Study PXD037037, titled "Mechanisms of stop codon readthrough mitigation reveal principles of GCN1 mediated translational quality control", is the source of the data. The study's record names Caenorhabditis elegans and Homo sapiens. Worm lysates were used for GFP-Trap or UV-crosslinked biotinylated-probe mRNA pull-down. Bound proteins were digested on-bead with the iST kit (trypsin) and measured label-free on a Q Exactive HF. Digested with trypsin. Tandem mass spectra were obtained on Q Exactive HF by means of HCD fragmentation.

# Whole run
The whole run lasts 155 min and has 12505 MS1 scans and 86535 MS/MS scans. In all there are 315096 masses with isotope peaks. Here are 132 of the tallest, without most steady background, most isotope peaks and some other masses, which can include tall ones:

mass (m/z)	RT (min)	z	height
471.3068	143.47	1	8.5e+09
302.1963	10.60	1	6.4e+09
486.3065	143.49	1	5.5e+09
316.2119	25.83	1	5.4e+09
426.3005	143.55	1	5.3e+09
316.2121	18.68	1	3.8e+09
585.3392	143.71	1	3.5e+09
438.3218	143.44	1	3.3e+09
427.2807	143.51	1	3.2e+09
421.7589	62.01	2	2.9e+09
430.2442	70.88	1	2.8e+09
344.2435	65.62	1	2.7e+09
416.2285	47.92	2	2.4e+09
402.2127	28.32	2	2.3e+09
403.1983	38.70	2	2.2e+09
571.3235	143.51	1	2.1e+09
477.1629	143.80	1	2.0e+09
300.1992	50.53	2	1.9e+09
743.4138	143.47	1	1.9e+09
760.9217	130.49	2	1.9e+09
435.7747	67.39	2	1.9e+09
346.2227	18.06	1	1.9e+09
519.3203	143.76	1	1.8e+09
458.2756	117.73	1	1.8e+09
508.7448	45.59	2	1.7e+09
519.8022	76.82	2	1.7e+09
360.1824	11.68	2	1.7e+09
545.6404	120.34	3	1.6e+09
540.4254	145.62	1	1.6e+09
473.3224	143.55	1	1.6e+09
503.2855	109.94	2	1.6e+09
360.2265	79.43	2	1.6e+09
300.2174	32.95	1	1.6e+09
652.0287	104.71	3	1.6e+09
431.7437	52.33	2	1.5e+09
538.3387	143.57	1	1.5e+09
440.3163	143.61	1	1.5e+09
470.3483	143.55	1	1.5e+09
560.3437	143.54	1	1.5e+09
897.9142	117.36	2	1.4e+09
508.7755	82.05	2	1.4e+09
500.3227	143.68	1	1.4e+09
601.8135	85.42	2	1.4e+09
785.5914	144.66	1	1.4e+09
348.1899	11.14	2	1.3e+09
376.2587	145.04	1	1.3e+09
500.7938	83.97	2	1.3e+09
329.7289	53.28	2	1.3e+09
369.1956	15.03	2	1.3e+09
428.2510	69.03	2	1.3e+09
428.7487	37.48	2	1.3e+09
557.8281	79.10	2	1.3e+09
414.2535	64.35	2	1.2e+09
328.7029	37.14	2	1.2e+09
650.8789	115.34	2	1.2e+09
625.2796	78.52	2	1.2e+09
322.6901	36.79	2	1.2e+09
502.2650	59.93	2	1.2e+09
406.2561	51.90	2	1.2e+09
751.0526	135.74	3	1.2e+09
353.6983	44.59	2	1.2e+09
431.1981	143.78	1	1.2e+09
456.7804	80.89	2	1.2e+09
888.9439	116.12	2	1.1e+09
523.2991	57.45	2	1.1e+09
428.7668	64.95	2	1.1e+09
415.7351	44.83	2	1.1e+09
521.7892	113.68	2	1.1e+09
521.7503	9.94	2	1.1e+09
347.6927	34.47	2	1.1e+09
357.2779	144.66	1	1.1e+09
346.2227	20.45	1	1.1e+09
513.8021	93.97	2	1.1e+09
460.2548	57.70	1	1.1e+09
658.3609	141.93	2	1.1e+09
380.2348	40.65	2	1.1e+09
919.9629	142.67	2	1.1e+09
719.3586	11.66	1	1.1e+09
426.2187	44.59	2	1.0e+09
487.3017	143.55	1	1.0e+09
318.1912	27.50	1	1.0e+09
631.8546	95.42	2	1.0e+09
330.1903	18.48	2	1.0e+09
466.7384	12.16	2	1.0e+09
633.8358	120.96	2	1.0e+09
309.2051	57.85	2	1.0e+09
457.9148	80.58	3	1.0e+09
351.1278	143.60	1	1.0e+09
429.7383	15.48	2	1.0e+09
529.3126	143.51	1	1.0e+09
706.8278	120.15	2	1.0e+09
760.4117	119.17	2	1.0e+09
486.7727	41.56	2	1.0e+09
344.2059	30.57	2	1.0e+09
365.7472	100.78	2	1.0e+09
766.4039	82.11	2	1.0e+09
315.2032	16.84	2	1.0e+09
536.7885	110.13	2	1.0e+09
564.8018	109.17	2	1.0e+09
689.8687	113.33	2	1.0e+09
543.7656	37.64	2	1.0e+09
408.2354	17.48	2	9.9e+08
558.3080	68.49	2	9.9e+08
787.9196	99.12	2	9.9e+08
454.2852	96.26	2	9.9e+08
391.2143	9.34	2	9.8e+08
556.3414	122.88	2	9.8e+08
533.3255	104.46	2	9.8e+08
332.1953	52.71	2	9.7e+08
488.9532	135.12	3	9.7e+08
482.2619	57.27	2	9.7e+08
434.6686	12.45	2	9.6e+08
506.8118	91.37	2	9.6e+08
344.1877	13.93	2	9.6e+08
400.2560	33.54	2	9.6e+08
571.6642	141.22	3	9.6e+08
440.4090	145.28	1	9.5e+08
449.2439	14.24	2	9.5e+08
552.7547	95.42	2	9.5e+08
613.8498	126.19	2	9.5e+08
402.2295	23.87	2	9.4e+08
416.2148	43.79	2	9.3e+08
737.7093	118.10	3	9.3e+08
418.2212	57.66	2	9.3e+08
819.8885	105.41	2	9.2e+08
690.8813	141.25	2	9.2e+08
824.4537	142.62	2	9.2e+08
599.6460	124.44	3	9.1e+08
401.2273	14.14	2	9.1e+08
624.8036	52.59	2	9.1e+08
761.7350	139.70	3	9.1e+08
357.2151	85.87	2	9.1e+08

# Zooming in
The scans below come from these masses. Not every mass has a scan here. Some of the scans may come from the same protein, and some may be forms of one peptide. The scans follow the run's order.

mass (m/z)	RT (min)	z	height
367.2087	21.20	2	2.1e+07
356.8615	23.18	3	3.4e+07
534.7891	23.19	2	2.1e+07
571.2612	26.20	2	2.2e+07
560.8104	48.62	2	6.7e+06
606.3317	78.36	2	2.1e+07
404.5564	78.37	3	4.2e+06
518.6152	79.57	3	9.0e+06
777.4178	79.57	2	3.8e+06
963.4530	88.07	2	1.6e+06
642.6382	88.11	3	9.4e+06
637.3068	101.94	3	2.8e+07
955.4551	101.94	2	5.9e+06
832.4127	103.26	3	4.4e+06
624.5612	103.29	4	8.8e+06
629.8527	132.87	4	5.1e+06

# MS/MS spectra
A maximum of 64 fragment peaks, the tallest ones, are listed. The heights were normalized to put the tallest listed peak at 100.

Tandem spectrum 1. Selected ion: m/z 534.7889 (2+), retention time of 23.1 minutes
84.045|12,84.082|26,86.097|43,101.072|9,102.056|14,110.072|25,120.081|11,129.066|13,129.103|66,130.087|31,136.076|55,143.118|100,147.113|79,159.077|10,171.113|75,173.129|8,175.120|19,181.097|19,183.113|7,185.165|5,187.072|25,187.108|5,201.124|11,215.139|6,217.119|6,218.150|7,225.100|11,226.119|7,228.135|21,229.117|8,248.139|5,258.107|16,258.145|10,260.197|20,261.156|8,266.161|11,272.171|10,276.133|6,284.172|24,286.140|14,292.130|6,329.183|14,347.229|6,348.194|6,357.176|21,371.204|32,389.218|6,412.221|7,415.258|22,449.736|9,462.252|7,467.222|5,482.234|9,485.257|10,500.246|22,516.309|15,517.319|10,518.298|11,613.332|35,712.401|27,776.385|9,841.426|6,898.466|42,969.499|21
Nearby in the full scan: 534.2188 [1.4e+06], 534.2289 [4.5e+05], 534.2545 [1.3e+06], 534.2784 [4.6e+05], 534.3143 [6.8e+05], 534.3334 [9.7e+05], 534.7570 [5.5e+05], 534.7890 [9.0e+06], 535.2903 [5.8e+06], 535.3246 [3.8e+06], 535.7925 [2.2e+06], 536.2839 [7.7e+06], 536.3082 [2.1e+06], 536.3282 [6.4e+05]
Candidate: VAGEVIESHK
P(correct): 99%
Other contenders: none close
From: Calponin-homology (CH) domain-containing protein (fln-1, U4PR92)
Labelled peaks:
84.045|12 = imm(E-H2O),84.082|26 = imm(K-NH3),86.097|43 = imm(L/I),101.072|9 = int AG-CO,102.056|14 = imm(E),110.072|25 = imm(H),120.081|11 = unknown,129.066|13 = int AG,129.103|66 = y1-H2O,130.087|31 = y1-NH3,136.076|55 = unknown,143.118|100 = a2,147.113|79 = y1,159.077|10 = int GE-CO,171.113|75 = b2,173.129|8 = unknown,175.120|19 = unknown,181.097|19 = unknown,183.113|7 = unknown,185.165|5 = unknown,187.072|25 = int GE,187.108|5 = unknown,201.124|11 = int EV-CO,215.139|6 = unknown,217.119|6 = unknown,218.150|7 = unknown,225.100|11 = int SH,226.119|7 = unknown,228.135|21 = b3,229.117|8 = int EV,248.139|5 = unknown,258.107|16 = int AGE,258.145|10 = unknown,260.197|20 = unknown,261.156|8 = unknown,266.161|11 = y2-H2O,272.171|10 = unknown,276.133|6 = unknown,284.172|24 = y2,286.140|14 = int GEV,292.130|6 = unknown,329.183|14 = a4,347.229|6 = unknown,348.194|6 = y6-NH3 2+,357.176|21 = b4,371.204|32 = y3,389.218|6 = unknown,412.221|7 = y7-H2O 2+,415.258|22 = unknown,449.736|9 = y8 2+,462.252|7 = unknown,467.222|5 = int IESH,482.234|9 = y4-H2O,485.257|10 = y9 2+,500.246|22 = y4,516.309|15 = unknown,517.319|10 = unknown,518.298|11 = unknown,613.332|35 = y5,712.401|27 = y6,776.385|9 = unknown,841.426|6 = unknown,898.466|42 = y8,969.499|21 = y9

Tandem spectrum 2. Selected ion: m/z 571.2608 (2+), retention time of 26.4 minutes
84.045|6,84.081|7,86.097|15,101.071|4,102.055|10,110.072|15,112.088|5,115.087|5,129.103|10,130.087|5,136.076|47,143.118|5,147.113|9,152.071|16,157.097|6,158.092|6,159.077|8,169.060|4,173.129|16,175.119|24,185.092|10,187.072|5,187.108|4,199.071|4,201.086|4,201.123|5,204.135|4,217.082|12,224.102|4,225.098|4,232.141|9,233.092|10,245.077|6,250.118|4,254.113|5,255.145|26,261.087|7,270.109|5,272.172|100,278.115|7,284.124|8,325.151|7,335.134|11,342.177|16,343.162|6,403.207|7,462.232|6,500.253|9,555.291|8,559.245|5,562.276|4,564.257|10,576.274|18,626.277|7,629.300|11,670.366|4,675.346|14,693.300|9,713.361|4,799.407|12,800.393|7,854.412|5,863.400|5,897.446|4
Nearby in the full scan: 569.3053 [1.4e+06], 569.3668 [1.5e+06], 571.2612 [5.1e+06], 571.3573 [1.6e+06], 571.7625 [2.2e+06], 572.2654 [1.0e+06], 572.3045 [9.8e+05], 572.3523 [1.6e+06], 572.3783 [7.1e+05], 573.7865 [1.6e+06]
Candidate: DEPSSAPADPR
P(correct): 90%
Other contenders: none close
From: Calponin-homology (CH) domain-containing protein (fln-1, U4PR92)
Labelled peaks:
84.045|6 = imm(E-H2O),84.081|7 = unknown,86.097|15 = unknown,101.071|4 = unknown,102.055|10 = imm(E),110.072|15 = unknown,112.088|5 = imm(R-NH3),115.087|5 = unknown,129.103|10 = unknown,130.087|5 = unknown,136.076|47 = unknown,143.118|5 = unknown,147.113|9 = unknown,152.071|16 = unknown,157.097|6 = unknown,158.092|6 = y1-NH3,159.077|8 = unknown,169.060|4 = unknown,173.129|16 = unknown,175.119|24 = y1,185.092|10 = unknown,187.072|5 = unknown,187.108|4 = unknown,199.071|4 = unknown,201.086|4 = unknown,201.123|5 = unknown,204.135|4 = unknown,217.082|12 = a2,224.102|4 = unknown,225.098|4 = unknown,232.141|9 = unknown,233.092|10 = unknown,245.077|6 = b2,250.118|4 = unknown,254.113|5 = unknown,255.145|26 = y2-NH3,261.087|7 = unknown,270.109|5 = unknown,272.172|100 = y2,278.115|7 = unknown,284.124|8 = int PAD,325.151|7 = unknown,335.134|11 = unknown,342.177|16 = unknown,343.162|6 = int PSSA,403.207|7 = unknown,462.232|6 = unknown,500.253|9 = unknown,555.291|8 = y5,559.245|5 = unknown,562.276|4 = unknown,564.257|10 = unknown,576.274|18 = unknown,626.277|7 = unknown,629.300|11 = unknown,670.366|4 = unknown,675.346|14 = unknown,693.300|9 = unknown,713.361|4 = y7,799.407|12 = unknown,800.393|7 = y8,854.412|5 = unknown,863.400|5 = unknown,897.446|4 = y9

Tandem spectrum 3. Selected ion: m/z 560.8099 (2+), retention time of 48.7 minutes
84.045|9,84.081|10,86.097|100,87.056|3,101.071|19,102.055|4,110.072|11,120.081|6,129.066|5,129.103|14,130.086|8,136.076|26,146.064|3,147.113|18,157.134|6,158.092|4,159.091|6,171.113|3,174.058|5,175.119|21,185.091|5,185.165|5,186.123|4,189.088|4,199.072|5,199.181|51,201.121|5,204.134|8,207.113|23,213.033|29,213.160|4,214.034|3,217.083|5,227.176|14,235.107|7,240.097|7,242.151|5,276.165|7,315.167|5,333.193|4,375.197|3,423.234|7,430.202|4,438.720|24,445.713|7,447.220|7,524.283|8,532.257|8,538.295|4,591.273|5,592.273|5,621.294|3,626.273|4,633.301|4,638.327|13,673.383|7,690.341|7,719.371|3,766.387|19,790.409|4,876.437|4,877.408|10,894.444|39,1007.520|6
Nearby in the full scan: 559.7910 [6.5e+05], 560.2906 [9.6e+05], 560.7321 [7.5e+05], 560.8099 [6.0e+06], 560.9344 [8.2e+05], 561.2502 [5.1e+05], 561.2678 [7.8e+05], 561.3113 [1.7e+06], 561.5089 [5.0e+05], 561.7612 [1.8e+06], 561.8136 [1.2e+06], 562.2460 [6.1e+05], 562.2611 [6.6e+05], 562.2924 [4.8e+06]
Candidate: IIQQNTFTR
P(correct): 99%
Other contenders: none close
From: Calponin-homology (CH) domain-containing protein (fln-1, U4PR92)
Labelled peaks:
84.045|9 = imm(Q-NH3),84.081|10 = unknown,86.097|100 = imm(L/I),87.056|3 = imm(N),101.071|19 = imm(Q),102.055|4 = unknown,110.072|11 = unknown,120.081|6 = imm(F),129.066|5 = unknown,129.103|14 = unknown,130.086|8 = unknown,136.076|26 = unknown,146.064|3 = unknown,147.113|18 = unknown,157.134|6 = unknown,158.092|4 = y1-NH3,159.091|6 = unknown,171.113|3 = unknown,174.058|5 = unknown,175.119|21 = y1,185.091|5 = unknown,185.165|5 = unknown,186.123|4 = unknown,189.088|4 = unknown,199.072|5 = unknown,199.181|51 = a2,201.121|5 = unknown,204.134|8 = unknown,207.113|23 = unknown,213.033|29 = unknown,213.160|4 = unknown,214.034|3 = unknown,217.083|5 = unknown,227.176|14 = b2,235.107|7 = unknown,240.097|7 = unknown,242.151|5 = int IQ,276.165|7 = y2,315.167|5 = unknown,333.193|4 = unknown,375.197|3 = unknown,423.234|7 = y3,430.202|4 = unknown,438.720|24 = y7-H2O 2+,445.713|7 = unknown,447.220|7 = unknown,524.283|8 = y4,532.257|8 = unknown,538.295|4 = unknown,591.273|5 = unknown,592.273|5 = unknown,621.294|3 = y5-NH3,626.273|4 = unknown,633.301|4 = unknown,638.327|13 = y5,673.383|7 = unknown,690.341|7 = unknown,719.371|3 = unknown,766.387|19 = y6,790.409|4 = unknown,876.437|4 = y7-H2O,877.408|10 = unknown,894.444|39 = y7,1007.520|6 = y8

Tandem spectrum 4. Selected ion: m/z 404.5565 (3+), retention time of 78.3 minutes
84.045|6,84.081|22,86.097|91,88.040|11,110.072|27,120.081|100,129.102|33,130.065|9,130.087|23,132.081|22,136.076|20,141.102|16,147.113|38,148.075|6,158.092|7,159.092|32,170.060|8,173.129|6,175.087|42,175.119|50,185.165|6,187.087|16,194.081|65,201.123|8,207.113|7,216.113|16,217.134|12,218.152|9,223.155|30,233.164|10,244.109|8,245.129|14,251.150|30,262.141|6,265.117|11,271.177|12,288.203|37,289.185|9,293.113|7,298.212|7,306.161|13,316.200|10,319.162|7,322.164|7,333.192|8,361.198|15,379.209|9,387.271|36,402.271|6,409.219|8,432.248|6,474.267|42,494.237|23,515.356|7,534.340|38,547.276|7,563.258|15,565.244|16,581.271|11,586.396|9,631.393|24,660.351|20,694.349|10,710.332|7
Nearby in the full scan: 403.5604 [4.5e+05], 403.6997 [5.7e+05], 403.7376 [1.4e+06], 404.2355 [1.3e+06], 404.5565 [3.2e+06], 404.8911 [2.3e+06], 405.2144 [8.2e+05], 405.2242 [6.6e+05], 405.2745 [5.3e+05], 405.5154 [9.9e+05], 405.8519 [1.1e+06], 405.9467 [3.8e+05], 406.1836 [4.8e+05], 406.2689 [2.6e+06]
Candidate: HIQDSPFVLR
P(correct): 99%
Other contenders: none close
From: Calponin-homology (CH) domain-containing protein (fln-1, U4PR92)
Labelled peaks:
84.045|6 = imm(Q-NH3),84.081|22 = unknown,86.097|91 = imm(L/I),88.040|11 = imm(D),110.072|27 = imm(H),120.081|100 = imm(F),129.102|33 = unknown,130.065|9 = unknown,130.087|23 = unknown,132.081|22 = unknown,136.076|20 = unknown,141.102|16 = unknown,147.113|38 = unknown,148.075|6 = unknown,158.092|7 = y1-NH3,159.092|32 = unknown,170.060|8 = unknown,173.129|6 = unknown,175.087|42 = unknown,175.119|50 = y1,185.165|6 = unknown,187.087|16 = unknown,194.081|65 = unknown,201.123|8 = unknown,207.113|7 = unknown,216.113|16 = unknown,217.134|12 = int PF-CO,218.152|9 = unknown,223.155|30 = a2,233.164|10 = unknown,244.109|8 = unknown,245.129|14 = int PF,251.150|30 = b2,262.141|6 = unknown,265.117|11 = unknown,271.177|12 = y2-NH3,288.203|37 = y2,289.185|9 = unknown,293.113|7 = unknown,298.212|7 = unknown,306.161|13 = unknown,316.200|10 = y5 2+,319.162|7 = unknown,322.164|7 = unknown,333.192|8 = unknown,361.198|15 = b3-H2O,379.209|9 = b3,387.271|36 = y3,402.271|6 = unknown,409.219|8 = unknown,432.248|6 = unknown,474.267|42 = unknown,494.237|23 = b4,515.356|7 = unknown,534.340|38 = y4,547.276|7 = unknown,563.258|15 = b5-H2O,565.244|16 = unknown,581.271|11 = b5,586.396|9 = unknown,631.393|24 = y5,660.351|20 = unknown,694.349|10 = unknown,710.332|7 = unknown

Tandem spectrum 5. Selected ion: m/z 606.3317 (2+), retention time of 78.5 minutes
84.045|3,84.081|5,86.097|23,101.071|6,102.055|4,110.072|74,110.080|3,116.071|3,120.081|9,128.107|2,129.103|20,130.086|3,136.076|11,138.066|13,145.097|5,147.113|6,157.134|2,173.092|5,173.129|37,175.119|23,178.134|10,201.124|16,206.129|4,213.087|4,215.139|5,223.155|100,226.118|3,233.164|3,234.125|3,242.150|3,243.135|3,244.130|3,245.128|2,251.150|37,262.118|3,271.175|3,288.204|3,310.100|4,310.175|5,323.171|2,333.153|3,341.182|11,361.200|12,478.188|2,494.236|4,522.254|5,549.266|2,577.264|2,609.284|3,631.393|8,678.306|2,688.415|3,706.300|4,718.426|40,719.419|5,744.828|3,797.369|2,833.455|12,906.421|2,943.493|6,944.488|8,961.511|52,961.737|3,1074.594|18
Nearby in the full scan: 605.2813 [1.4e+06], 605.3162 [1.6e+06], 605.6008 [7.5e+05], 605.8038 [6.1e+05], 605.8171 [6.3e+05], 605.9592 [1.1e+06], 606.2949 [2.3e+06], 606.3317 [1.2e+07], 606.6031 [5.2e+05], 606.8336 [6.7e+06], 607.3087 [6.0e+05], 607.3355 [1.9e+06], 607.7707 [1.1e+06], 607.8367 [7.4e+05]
Same neutral mass as scan 4, in a different charge state and at about the same time. Recurring here: scan 4's b2, b4, y1, y2 and y5.
Candidate: HIQDSPFVLR
P(correct): 99%
Other contenders: none close
From: Calponin-homology (CH) domain-containing protein (fln-1, U4PR92)
Labelled peaks:
84.045|3 = imm(Q-NH3),84.081|5 = unknown,86.097|23 = imm(L/I),101.071|6 = imm(Q),102.055|4 = unknown,110.072|74 = imm(H),110.080|3 = unknown,116.071|3 = unknown,120.081|9 = imm(F),128.107|2 = unknown,129.103|20 = unknown,130.086|3 = unknown,136.076|11 = unknown,138.066|13 = unknown,145.097|5 = unknown,147.113|6 = unknown,157.134|2 = unknown,173.092|5 = unknown,173.129|37 = unknown,175.119|23 = y1,178.134|10 = unknown,201.124|16 = unknown,206.129|4 = unknown,213.087|4 = unknown,215.139|5 = unknown,223.155|100 = a2,226.118|3 = unknown,233.164|3 = unknown,234.125|3 = unknown,242.150|3 = int IQ,243.135|3 = unknown,244.130|3 = unknown,245.128|2 = int PF,251.150|37 = b2,262.118|3 = unknown,271.175|3 = y2-NH3,288.204|3 = y2,310.100|4 = unknown,310.175|5 = unknown,323.171|2 = unknown,333.153|3 = unknown,341.182|11 = unknown,361.200|12 = b3-H2O,478.188|2 = unknown,494.236|4 = b4,522.254|5 = unknown,549.266|2 = unknown,577.264|2 = unknown,609.284|3 = unknown,631.393|8 = y5,678.306|2 = unknown,688.415|3 = unknown,706.300|4 = unknown,718.426|40 = y6,719.419|5 = unknown,744.828|3 = unknown,797.369|2 = unknown,833.455|12 = y7,906.421|2 = unknown,943.493|6 = y8-H2O,944.488|8 = y8-NH3,961.511|52 = y8,961.737|3 = unknown,1074.594|18 = y9

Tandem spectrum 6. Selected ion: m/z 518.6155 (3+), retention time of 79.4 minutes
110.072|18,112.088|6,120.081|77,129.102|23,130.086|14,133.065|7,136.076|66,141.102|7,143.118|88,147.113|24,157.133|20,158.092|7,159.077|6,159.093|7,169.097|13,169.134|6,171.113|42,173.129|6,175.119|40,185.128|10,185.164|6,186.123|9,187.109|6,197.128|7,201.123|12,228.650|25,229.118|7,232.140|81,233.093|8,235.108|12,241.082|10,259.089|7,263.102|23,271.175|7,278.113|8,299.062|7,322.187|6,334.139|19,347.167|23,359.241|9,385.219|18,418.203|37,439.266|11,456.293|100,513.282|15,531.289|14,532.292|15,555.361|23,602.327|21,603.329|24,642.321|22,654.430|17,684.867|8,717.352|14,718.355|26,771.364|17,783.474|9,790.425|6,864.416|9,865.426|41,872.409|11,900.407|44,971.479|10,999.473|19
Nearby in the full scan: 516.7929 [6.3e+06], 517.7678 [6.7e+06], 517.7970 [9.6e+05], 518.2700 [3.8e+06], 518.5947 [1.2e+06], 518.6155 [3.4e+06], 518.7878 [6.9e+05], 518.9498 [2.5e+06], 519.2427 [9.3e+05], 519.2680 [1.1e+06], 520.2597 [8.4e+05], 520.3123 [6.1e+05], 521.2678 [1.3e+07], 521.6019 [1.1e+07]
Candidate: RLDQEEEVVPAIR
P(correct): 99%
Other contenders: none close
From: Calponin-homology (CH) domain-containing protein (fln-1, U4PR92)
Labelled peaks:
110.072|18 = unknown,112.088|6 = imm(R-NH3),120.081|77 = unknown,129.102|23 = unknown,130.086|14 = unknown,133.065|7 = unknown,136.076|66 = unknown,141.102|7 = unknown,143.118|88 = unknown,147.113|24 = unknown,157.133|20 = unknown,158.092|7 = y1-NH3,159.077|6 = unknown,159.093|7 = unknown,169.097|13 = unknown,169.134|6 = unknown,171.113|42 = unknown,173.129|6 = unknown,175.119|40 = y1,185.128|10 = unknown,185.164|6 = unknown,186.123|9 = unknown,187.109|6 = unknown,197.128|7 = unknown,201.123|12 = unknown,228.650|25 = y4 2+,229.118|7 = unknown,232.140|81 = unknown,233.093|8 = unknown,235.108|12 = unknown,241.082|10 = unknown,259.089|7 = unknown,263.102|23 = unknown,271.175|7 = y2-NH3,278.113|8 = unknown,299.062|7 = unknown,322.187|6 = unknown,334.139|19 = unknown,347.167|23 = unknown,359.241|9 = y3,385.219|18 = b3,418.203|37 = unknown,439.266|11 = y4-NH3,456.293|100 = y4,513.282|15 = b4,531.289|14 = unknown,532.292|15 = unknown,555.361|23 = y5,602.327|21 = unknown,603.329|24 = unknown,642.321|22 = b5,654.430|17 = y6,684.867|8 = unknown,717.352|14 = unknown,718.355|26 = unknown,771.364|17 = b6,783.474|9 = y7,790.425|6 = unknown,864.416|9 = unknown,865.426|41 = unknown,872.409|11 = a7,900.407|44 = b7,971.479|10 = a8,999.473|19 = b8

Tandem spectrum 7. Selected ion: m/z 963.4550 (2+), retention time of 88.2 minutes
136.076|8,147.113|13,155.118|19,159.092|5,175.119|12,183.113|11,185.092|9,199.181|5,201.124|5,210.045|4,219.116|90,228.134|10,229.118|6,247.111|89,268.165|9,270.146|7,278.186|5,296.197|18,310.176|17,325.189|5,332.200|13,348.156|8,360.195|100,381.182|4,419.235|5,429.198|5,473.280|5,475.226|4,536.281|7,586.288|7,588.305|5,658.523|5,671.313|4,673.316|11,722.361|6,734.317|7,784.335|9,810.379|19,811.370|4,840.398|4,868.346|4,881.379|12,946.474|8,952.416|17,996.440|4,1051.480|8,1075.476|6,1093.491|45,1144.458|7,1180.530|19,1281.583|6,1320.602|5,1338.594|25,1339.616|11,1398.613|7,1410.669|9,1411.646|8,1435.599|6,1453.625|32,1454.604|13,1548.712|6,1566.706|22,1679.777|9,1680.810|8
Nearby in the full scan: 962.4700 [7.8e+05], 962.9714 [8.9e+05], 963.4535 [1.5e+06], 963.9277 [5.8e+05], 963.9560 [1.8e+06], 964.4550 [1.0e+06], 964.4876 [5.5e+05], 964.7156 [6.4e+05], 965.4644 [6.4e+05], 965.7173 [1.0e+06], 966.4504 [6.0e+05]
Candidate: M[Oxidation]VILDGTSPGEHSFEYK
P(correct): 99%
Other contenders: none close
From: Calponin-homology (CH) domain-containing protein (fln-1, U4PR92)
Labelled peaks:
136.076|8 = imm(Y),147.113|13 = y1,155.118|19 = unknown,159.092|5 = unknown,175.119|12 = unknown,183.113|11 = b2-CH4SO,185.092|9 = int SP,199.181|5 = unknown,201.124|5 = int LD-CO,210.045|4 = unknown,219.116|90 = a2,228.134|10 = unknown,229.118|6 = int LD,247.111|89 = b2,268.165|9 = unknown,270.146|7 = unknown,278.186|5 = unknown,296.197|18 = b3-CH4SO,310.176|17 = y2,325.189|5 = unknown,332.200|13 = a3,348.156|8 = unknown,360.195|100 = b3,381.182|4 = unknown,419.235|5 = unknown,429.198|5 = unknown,473.280|5 = b4,475.226|4 = unknown,536.281|7 = unknown,586.288|7 = y4,588.305|5 = b5,658.523|5 = unknown,671.313|4 = unknown,673.316|11 = y5,722.361|6 = unknown,734.317|7 = unknown,784.335|9 = unknown,810.379|19 = y6,811.370|4 = unknown,840.398|4 = y15 2+,868.346|4 = unknown,881.379|12 = unknown,946.474|8 = unknown,952.416|17 = unknown,996.440|4 = y8,1051.480|8 = unknown,1075.476|6 = y9-H2O,1093.491|45 = y9,1144.458|7 = unknown,1180.530|19 = y10,1281.583|6 = y11,1320.602|5 = unknown,1338.594|25 = y12,1339.616|11 = unknown,1398.613|7 = unknown,1410.669|9 = unknown,1411.646|8 = unknown,1435.599|6 = y13-H2O,1453.625|32 = y13,1454.604|13 = unknown,1548.712|6 = y14-H2O,1566.706|22 = y14,1679.777|9 = y15,1680.810|8 = unknown

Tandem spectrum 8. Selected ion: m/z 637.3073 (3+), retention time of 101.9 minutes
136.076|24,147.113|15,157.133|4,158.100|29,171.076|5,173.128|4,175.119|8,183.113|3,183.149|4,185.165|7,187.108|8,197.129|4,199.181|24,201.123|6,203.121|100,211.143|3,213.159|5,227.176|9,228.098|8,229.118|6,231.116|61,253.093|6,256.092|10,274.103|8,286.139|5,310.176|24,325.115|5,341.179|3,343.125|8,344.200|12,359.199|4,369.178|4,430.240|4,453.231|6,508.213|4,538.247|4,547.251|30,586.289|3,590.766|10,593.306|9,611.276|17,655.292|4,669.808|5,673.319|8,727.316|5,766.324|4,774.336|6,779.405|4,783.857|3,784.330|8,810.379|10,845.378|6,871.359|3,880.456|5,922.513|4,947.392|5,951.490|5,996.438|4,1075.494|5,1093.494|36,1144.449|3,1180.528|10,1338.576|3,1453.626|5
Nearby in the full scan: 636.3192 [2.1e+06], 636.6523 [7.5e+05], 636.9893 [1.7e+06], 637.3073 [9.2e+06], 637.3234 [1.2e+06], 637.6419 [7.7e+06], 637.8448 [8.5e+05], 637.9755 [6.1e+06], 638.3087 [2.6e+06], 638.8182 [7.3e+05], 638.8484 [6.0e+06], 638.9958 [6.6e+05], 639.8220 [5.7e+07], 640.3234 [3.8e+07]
Relative to scan 7, this peptide measures about 16.00 Da lighter. The peaks in common include that scan's y2, y4, y5, y6, y8, y9, y10 and y13. Shifted by that mass: scan 7's b2 to 231.12, b3 to 344.20.
Candidate: MVILDGTSPGEHSFEYK
P(correct): 99%
Other contenders: none close
From: Calponin-homology (CH) domain-containing protein (fln-1, U4PR92)
Labelled peaks:
136.076|24 = imm(Y),147.113|15 = y1,157.133|4 = unknown,158.100|29 = unknown,171.076|5 = unknown,173.128|4 = unknown,175.119|8 = unknown,183.113|3 = unknown,183.149|4 = unknown,185.165|7 = int VI-CO,187.108|8 = unknown,197.129|4 = unknown,199.181|24 = int IL-CO,201.123|6 = int LD-CO,203.121|100 = a2,211.143|3 = unknown,213.159|5 = int VI,227.176|9 = int IL,228.098|8 = unknown,229.118|6 = int LD,231.116|61 = b2,253.093|6 = unknown,256.092|10 = int DGT-H2O,274.103|8 = int DGT,286.139|5 = int LDG,310.176|24 = y2,325.115|5 = unknown,341.179|3 = unknown,343.125|8 = unknown,344.200|12 = b3,359.199|4 = unknown,369.178|4 = unknown,430.240|4 = unknown,453.231|6 = unknown,508.213|4 = int PGEHS,538.247|4 = y9-H2O 2+,547.251|30 = y9 2+,586.289|3 = y4,590.766|10 = y10 2+,593.306|9 = unknown,611.276|17 = unknown,655.292|4 = unknown,669.808|5 = y12 2+,673.319|8 = y5,727.316|5 = y13 2+,766.324|4 = unknown,774.336|6 = unknown,779.405|4 = unknown,783.857|3 = y14 2+,784.330|8 = unknown,810.379|10 = y6,845.378|6 = unknown,871.359|3 = unknown,880.456|5 = unknown,922.513|4 = unknown,947.392|5 = unknown,951.490|5 = unknown,996.438|4 = y8,1075.494|5 = y9-H2O,1093.494|36 = y9,1144.449|3 = unknown,1180.528|10 = y10,1338.576|3 = unknown,1453.626|5 = y13

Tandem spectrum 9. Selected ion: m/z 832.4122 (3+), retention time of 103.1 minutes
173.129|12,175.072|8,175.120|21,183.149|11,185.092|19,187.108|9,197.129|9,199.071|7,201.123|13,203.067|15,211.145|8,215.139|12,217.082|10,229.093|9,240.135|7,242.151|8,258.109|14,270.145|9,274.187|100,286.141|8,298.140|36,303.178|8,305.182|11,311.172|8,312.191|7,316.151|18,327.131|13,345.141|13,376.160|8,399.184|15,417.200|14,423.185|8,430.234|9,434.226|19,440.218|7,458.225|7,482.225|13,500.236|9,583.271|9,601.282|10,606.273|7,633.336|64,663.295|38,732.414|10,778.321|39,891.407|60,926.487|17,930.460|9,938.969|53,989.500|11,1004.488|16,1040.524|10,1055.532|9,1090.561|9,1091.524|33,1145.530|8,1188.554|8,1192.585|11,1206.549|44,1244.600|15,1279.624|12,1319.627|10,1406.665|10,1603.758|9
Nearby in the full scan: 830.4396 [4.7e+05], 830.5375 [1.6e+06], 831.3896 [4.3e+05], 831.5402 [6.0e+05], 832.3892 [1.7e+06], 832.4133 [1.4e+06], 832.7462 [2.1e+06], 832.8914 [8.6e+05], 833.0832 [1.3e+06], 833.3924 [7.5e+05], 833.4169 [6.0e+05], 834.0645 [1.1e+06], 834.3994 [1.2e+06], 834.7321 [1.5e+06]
Candidate: DSLTTTPITTNASHEGHVPFDVR
P(correct): 99%
Other contenders: none close
From: Calponin-homology (CH) domain-containing protein (fln-1, U4PR92)
Labelled peaks:
173.129|12 = int SL-CO,175.072|8 = a2,175.120|21 = y1,183.149|11 = int PI-CO,185.092|19 = unknown,187.108|9 = unknown,197.129|9 = int VP,199.071|7 = unknown,201.123|13 = int SL,203.067|15 = b2,211.145|8 = int PI,215.139|12 = int LT,217.082|10 = unknown,229.093|9 = unknown,240.135|7 = unknown,242.151|8 = unknown,258.109|14 = unknown,270.145|9 = unknown,274.187|100 = y2,286.141|8 = unknown,298.140|36 = b3-H2O,303.178|8 = unknown,305.182|11 = unknown,311.172|8 = unknown,312.191|7 = int TPI,316.151|18 = b3,327.131|13 = unknown,345.141|13 = unknown,376.160|8 = unknown,399.184|15 = b4-H2O,417.200|14 = b4,423.185|8 = unknown,430.234|9 = int ITTN,434.226|19 = unknown,440.218|7 = unknown,458.225|7 = unknown,482.225|13 = unknown,500.236|9 = b5-H2O,583.271|9 = unknown,601.282|10 = b6-H2O,606.273|7 = unknown,633.336|64 = y5,663.295|38 = unknown,732.414|10 = y6,778.321|39 = unknown,891.407|60 = unknown,926.487|17 = y8,930.460|9 = unknown,938.969|53 = y17 2+,989.500|11 = y18 2+,1004.488|16 = unknown,1040.524|10 = unknown,1055.532|9 = y9,1090.561|9 = unknown,1091.524|33 = unknown,1145.530|8 = unknown,1188.554|8 = unknown,1192.585|11 = y10,1206.549|44 = unknown,1244.600|15 = unknown,1279.624|12 = y11,1319.627|10 = unknown,1406.665|10 = unknown,1603.758|9 = unknown

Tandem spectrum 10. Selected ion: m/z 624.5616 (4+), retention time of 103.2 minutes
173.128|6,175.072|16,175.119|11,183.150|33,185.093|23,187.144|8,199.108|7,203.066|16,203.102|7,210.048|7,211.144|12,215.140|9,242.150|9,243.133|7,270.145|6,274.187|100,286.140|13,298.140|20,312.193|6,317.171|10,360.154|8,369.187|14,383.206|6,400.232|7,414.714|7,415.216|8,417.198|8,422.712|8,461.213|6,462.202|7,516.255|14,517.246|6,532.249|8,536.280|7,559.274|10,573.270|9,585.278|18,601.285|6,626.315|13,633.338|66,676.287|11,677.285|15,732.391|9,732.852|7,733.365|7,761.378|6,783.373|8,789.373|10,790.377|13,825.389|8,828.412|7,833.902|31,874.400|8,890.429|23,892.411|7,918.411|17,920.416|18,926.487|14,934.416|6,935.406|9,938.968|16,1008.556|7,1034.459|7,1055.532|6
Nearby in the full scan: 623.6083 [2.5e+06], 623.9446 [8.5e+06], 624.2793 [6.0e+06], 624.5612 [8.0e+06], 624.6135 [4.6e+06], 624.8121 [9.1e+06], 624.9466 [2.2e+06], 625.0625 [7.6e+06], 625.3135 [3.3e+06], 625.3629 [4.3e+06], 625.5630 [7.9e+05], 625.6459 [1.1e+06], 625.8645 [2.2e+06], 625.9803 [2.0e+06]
Same neutral mass as scan 9, in a different charge state and at about the same time. Shared peaks include that scan's b2, b4, y1, y2, y5, y8, y9 and y17 2+.
Candidate: DSLTTTPITTNASHEGHVPFDVR
P(correct): 99%
Other contenders: none close
From: Calponin-homology (CH) domain-containing protein (fln-1, U4PR92)
Labelled peaks:
173.128|6 = unknown,175.072|16 = a2,175.119|11 = y1,183.150|33 = int PI-CO,185.093|23 = int TT-H2O,187.144|8 = int LT-CO,199.108|7 = int TP,203.066|16 = b2,203.102|7 = int TT,210.048|7 = unknown,211.144|12 = int PI,215.140|9 = int LT,242.150|9 = unknown,243.133|7 = unknown,270.145|6 = unknown,274.187|100 = y2,286.140|13 = unknown,298.140|20 = b3-H2O,312.193|6 = int TPI,317.171|10 = y5 2+,360.154|8 = int PFD,369.187|14 = unknown,383.206|6 = unknown,400.232|7 = unknown,414.714|7 = unknown,415.216|8 = unknown,417.198|8 = b4,422.712|8 = unknown,461.213|6 = unknown,462.202|7 = unknown,516.255|14 = unknown,517.246|6 = unknown,532.249|8 = unknown,536.280|7 = y4,559.274|10 = unknown,573.270|9 = unknown,585.278|18 = unknown,601.285|6 = b6-H2O,626.315|13 = y17 3+,633.338|66 = y5,676.287|11 = unknown,677.285|15 = unknown,732.391|9 = unknown,732.852|7 = y13 2+,733.365|7 = unknown,761.378|6 = unknown,783.373|8 = y14 2+,789.373|10 = unknown,790.377|13 = unknown,825.389|8 = y15-NH3 2+,828.412|7 = unknown,833.902|31 = y15 2+,874.400|8 = unknown,890.429|23 = y16 2+,892.411|7 = unknown,918.411|17 = unknown,920.416|18 = unknown,926.487|14 = y8,934.416|6 = unknown,935.406|9 = unknown,938.968|16 = y17 2+,1008.556|7 = unknown,1034.459|7 = unknown,1055.532|6 = y9

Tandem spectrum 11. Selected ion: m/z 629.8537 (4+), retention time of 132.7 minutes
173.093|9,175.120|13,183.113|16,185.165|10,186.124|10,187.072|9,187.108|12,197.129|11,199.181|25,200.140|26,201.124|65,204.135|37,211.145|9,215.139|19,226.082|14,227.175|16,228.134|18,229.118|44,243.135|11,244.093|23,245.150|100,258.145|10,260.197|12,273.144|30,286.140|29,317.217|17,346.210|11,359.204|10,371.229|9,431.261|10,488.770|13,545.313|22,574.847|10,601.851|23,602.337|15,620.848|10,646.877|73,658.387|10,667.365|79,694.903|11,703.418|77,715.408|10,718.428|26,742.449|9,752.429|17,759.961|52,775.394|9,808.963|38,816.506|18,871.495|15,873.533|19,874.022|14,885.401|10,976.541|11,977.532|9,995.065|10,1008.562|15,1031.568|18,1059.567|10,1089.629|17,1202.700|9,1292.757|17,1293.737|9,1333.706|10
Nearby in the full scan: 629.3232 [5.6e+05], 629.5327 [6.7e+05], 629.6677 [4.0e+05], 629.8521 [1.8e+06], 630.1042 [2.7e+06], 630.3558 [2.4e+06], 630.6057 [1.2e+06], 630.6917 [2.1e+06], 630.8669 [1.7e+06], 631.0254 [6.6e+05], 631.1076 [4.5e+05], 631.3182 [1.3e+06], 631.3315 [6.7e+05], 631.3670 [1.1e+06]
Candidate: VEGLENENLLIGSHLRPTINIGK
P(correct): 99%
Other contenders: none close
From: Calponin-homology (CH) domain-containing protein (fln-1, U4PR92)
Labelled peaks:
173.093|9 = unknown,175.120|13 = unknown,183.113|16 = unknown,185.165|10 = unknown,186.124|10 = y2-H2O,187.072|9 = int EG,187.108|12 = y2-NH3,197.129|11 = int TI-H2O,199.181|25 = int LL-CO,200.140|26 = int NL-CO,201.124|65 = a2,204.135|37 = y2,211.145|9 = unknown,215.139|19 = int TI,226.082|14 = int EN-H2O,227.175|16 = int LL,228.134|18 = int NL,229.118|44 = b2,243.135|11 = int LE,244.093|23 = int EN,245.150|100 = unknown,258.145|10 = a3,260.197|12 = unknown,273.144|30 = unknown,286.140|29 = b3,317.217|17 = y3,346.210|11 = unknown,359.204|10 = unknown,371.229|9 = int LIGS,431.261|10 = y4,488.770|13 = unknown,545.313|22 = unknown,574.847|10 = y10 2+,601.851|23 = unknown,602.337|15 = unknown,620.848|10 = unknown,646.877|73 = y12 2+,658.387|10 = unknown,667.365|79 = unknown,694.903|11 = y13-NH3 2+,703.418|77 = y13 2+,715.408|10 = unknown,718.428|26 = unknown,742.449|9 = y7,752.429|17 = unknown,759.961|52 = y14 2+,775.394|9 = unknown,808.963|38 = unknown,816.506|18 = y15 2+,871.495|15 = unknown,873.533|19 = y16 2+,874.022|14 = unknown,885.401|10 = b8,976.541|11 = unknown,977.532|9 = unknown,995.065|10 = y18 2+,1008.562|15 = unknown,1031.568|18 = unknown,1059.567|10 = unknown,1089.629|17 = unknown,1202.700|9 = unknown,1292.757|17 = y12,1293.737|9 = unknown,1333.706|10 = unknown

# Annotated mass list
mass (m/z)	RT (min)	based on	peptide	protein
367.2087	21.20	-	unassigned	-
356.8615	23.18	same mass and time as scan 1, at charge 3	VAGEVIESHK	fln-1
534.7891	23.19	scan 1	VAGEVIESHK	fln-1
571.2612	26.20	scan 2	DEPSSAPADPR	fln-1
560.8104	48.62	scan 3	IIQQNTFTR	fln-1
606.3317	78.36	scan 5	HIQDSPFVLR	fln-1
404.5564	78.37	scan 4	HIQDSPFVLR	fln-1
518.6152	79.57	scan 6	RLDQEEEVVPAIR	fln-1
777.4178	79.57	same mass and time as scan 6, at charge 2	RLDQEEEVVPAIR	fln-1
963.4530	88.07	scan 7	M[Oxidation]VILDGTSPGEHSFEYK	fln-1
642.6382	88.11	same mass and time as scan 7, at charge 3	M[Oxidation]VILDGTSPGEHSFEYK	fln-1
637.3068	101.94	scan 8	MVILDGTSPGEHSFEYK	fln-1
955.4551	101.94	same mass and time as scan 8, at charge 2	MVILDGTSPGEHSFEYK	fln-1
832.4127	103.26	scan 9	DSLTTTPITTNASHEGHVPFDVR	fln-1
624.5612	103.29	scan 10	DSLTTTPITTNASHEGHVPFDVR	fln-1
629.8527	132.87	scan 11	VEGLENENLLIGSHLRPTINIGK	fln-1

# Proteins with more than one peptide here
- Scans 1, 2, 3, 4, 5, 6, 7, 8, 9, 10 and 11: 8 peptides of Calponin-homology (CH) domain-containing protein (fln-1, U4PR92). These scans cover residues 6-18, 26-34, 401-417, 531-540, 624-633, 839-861, 1133-1155 and 1354-1364 of its 2257 residues.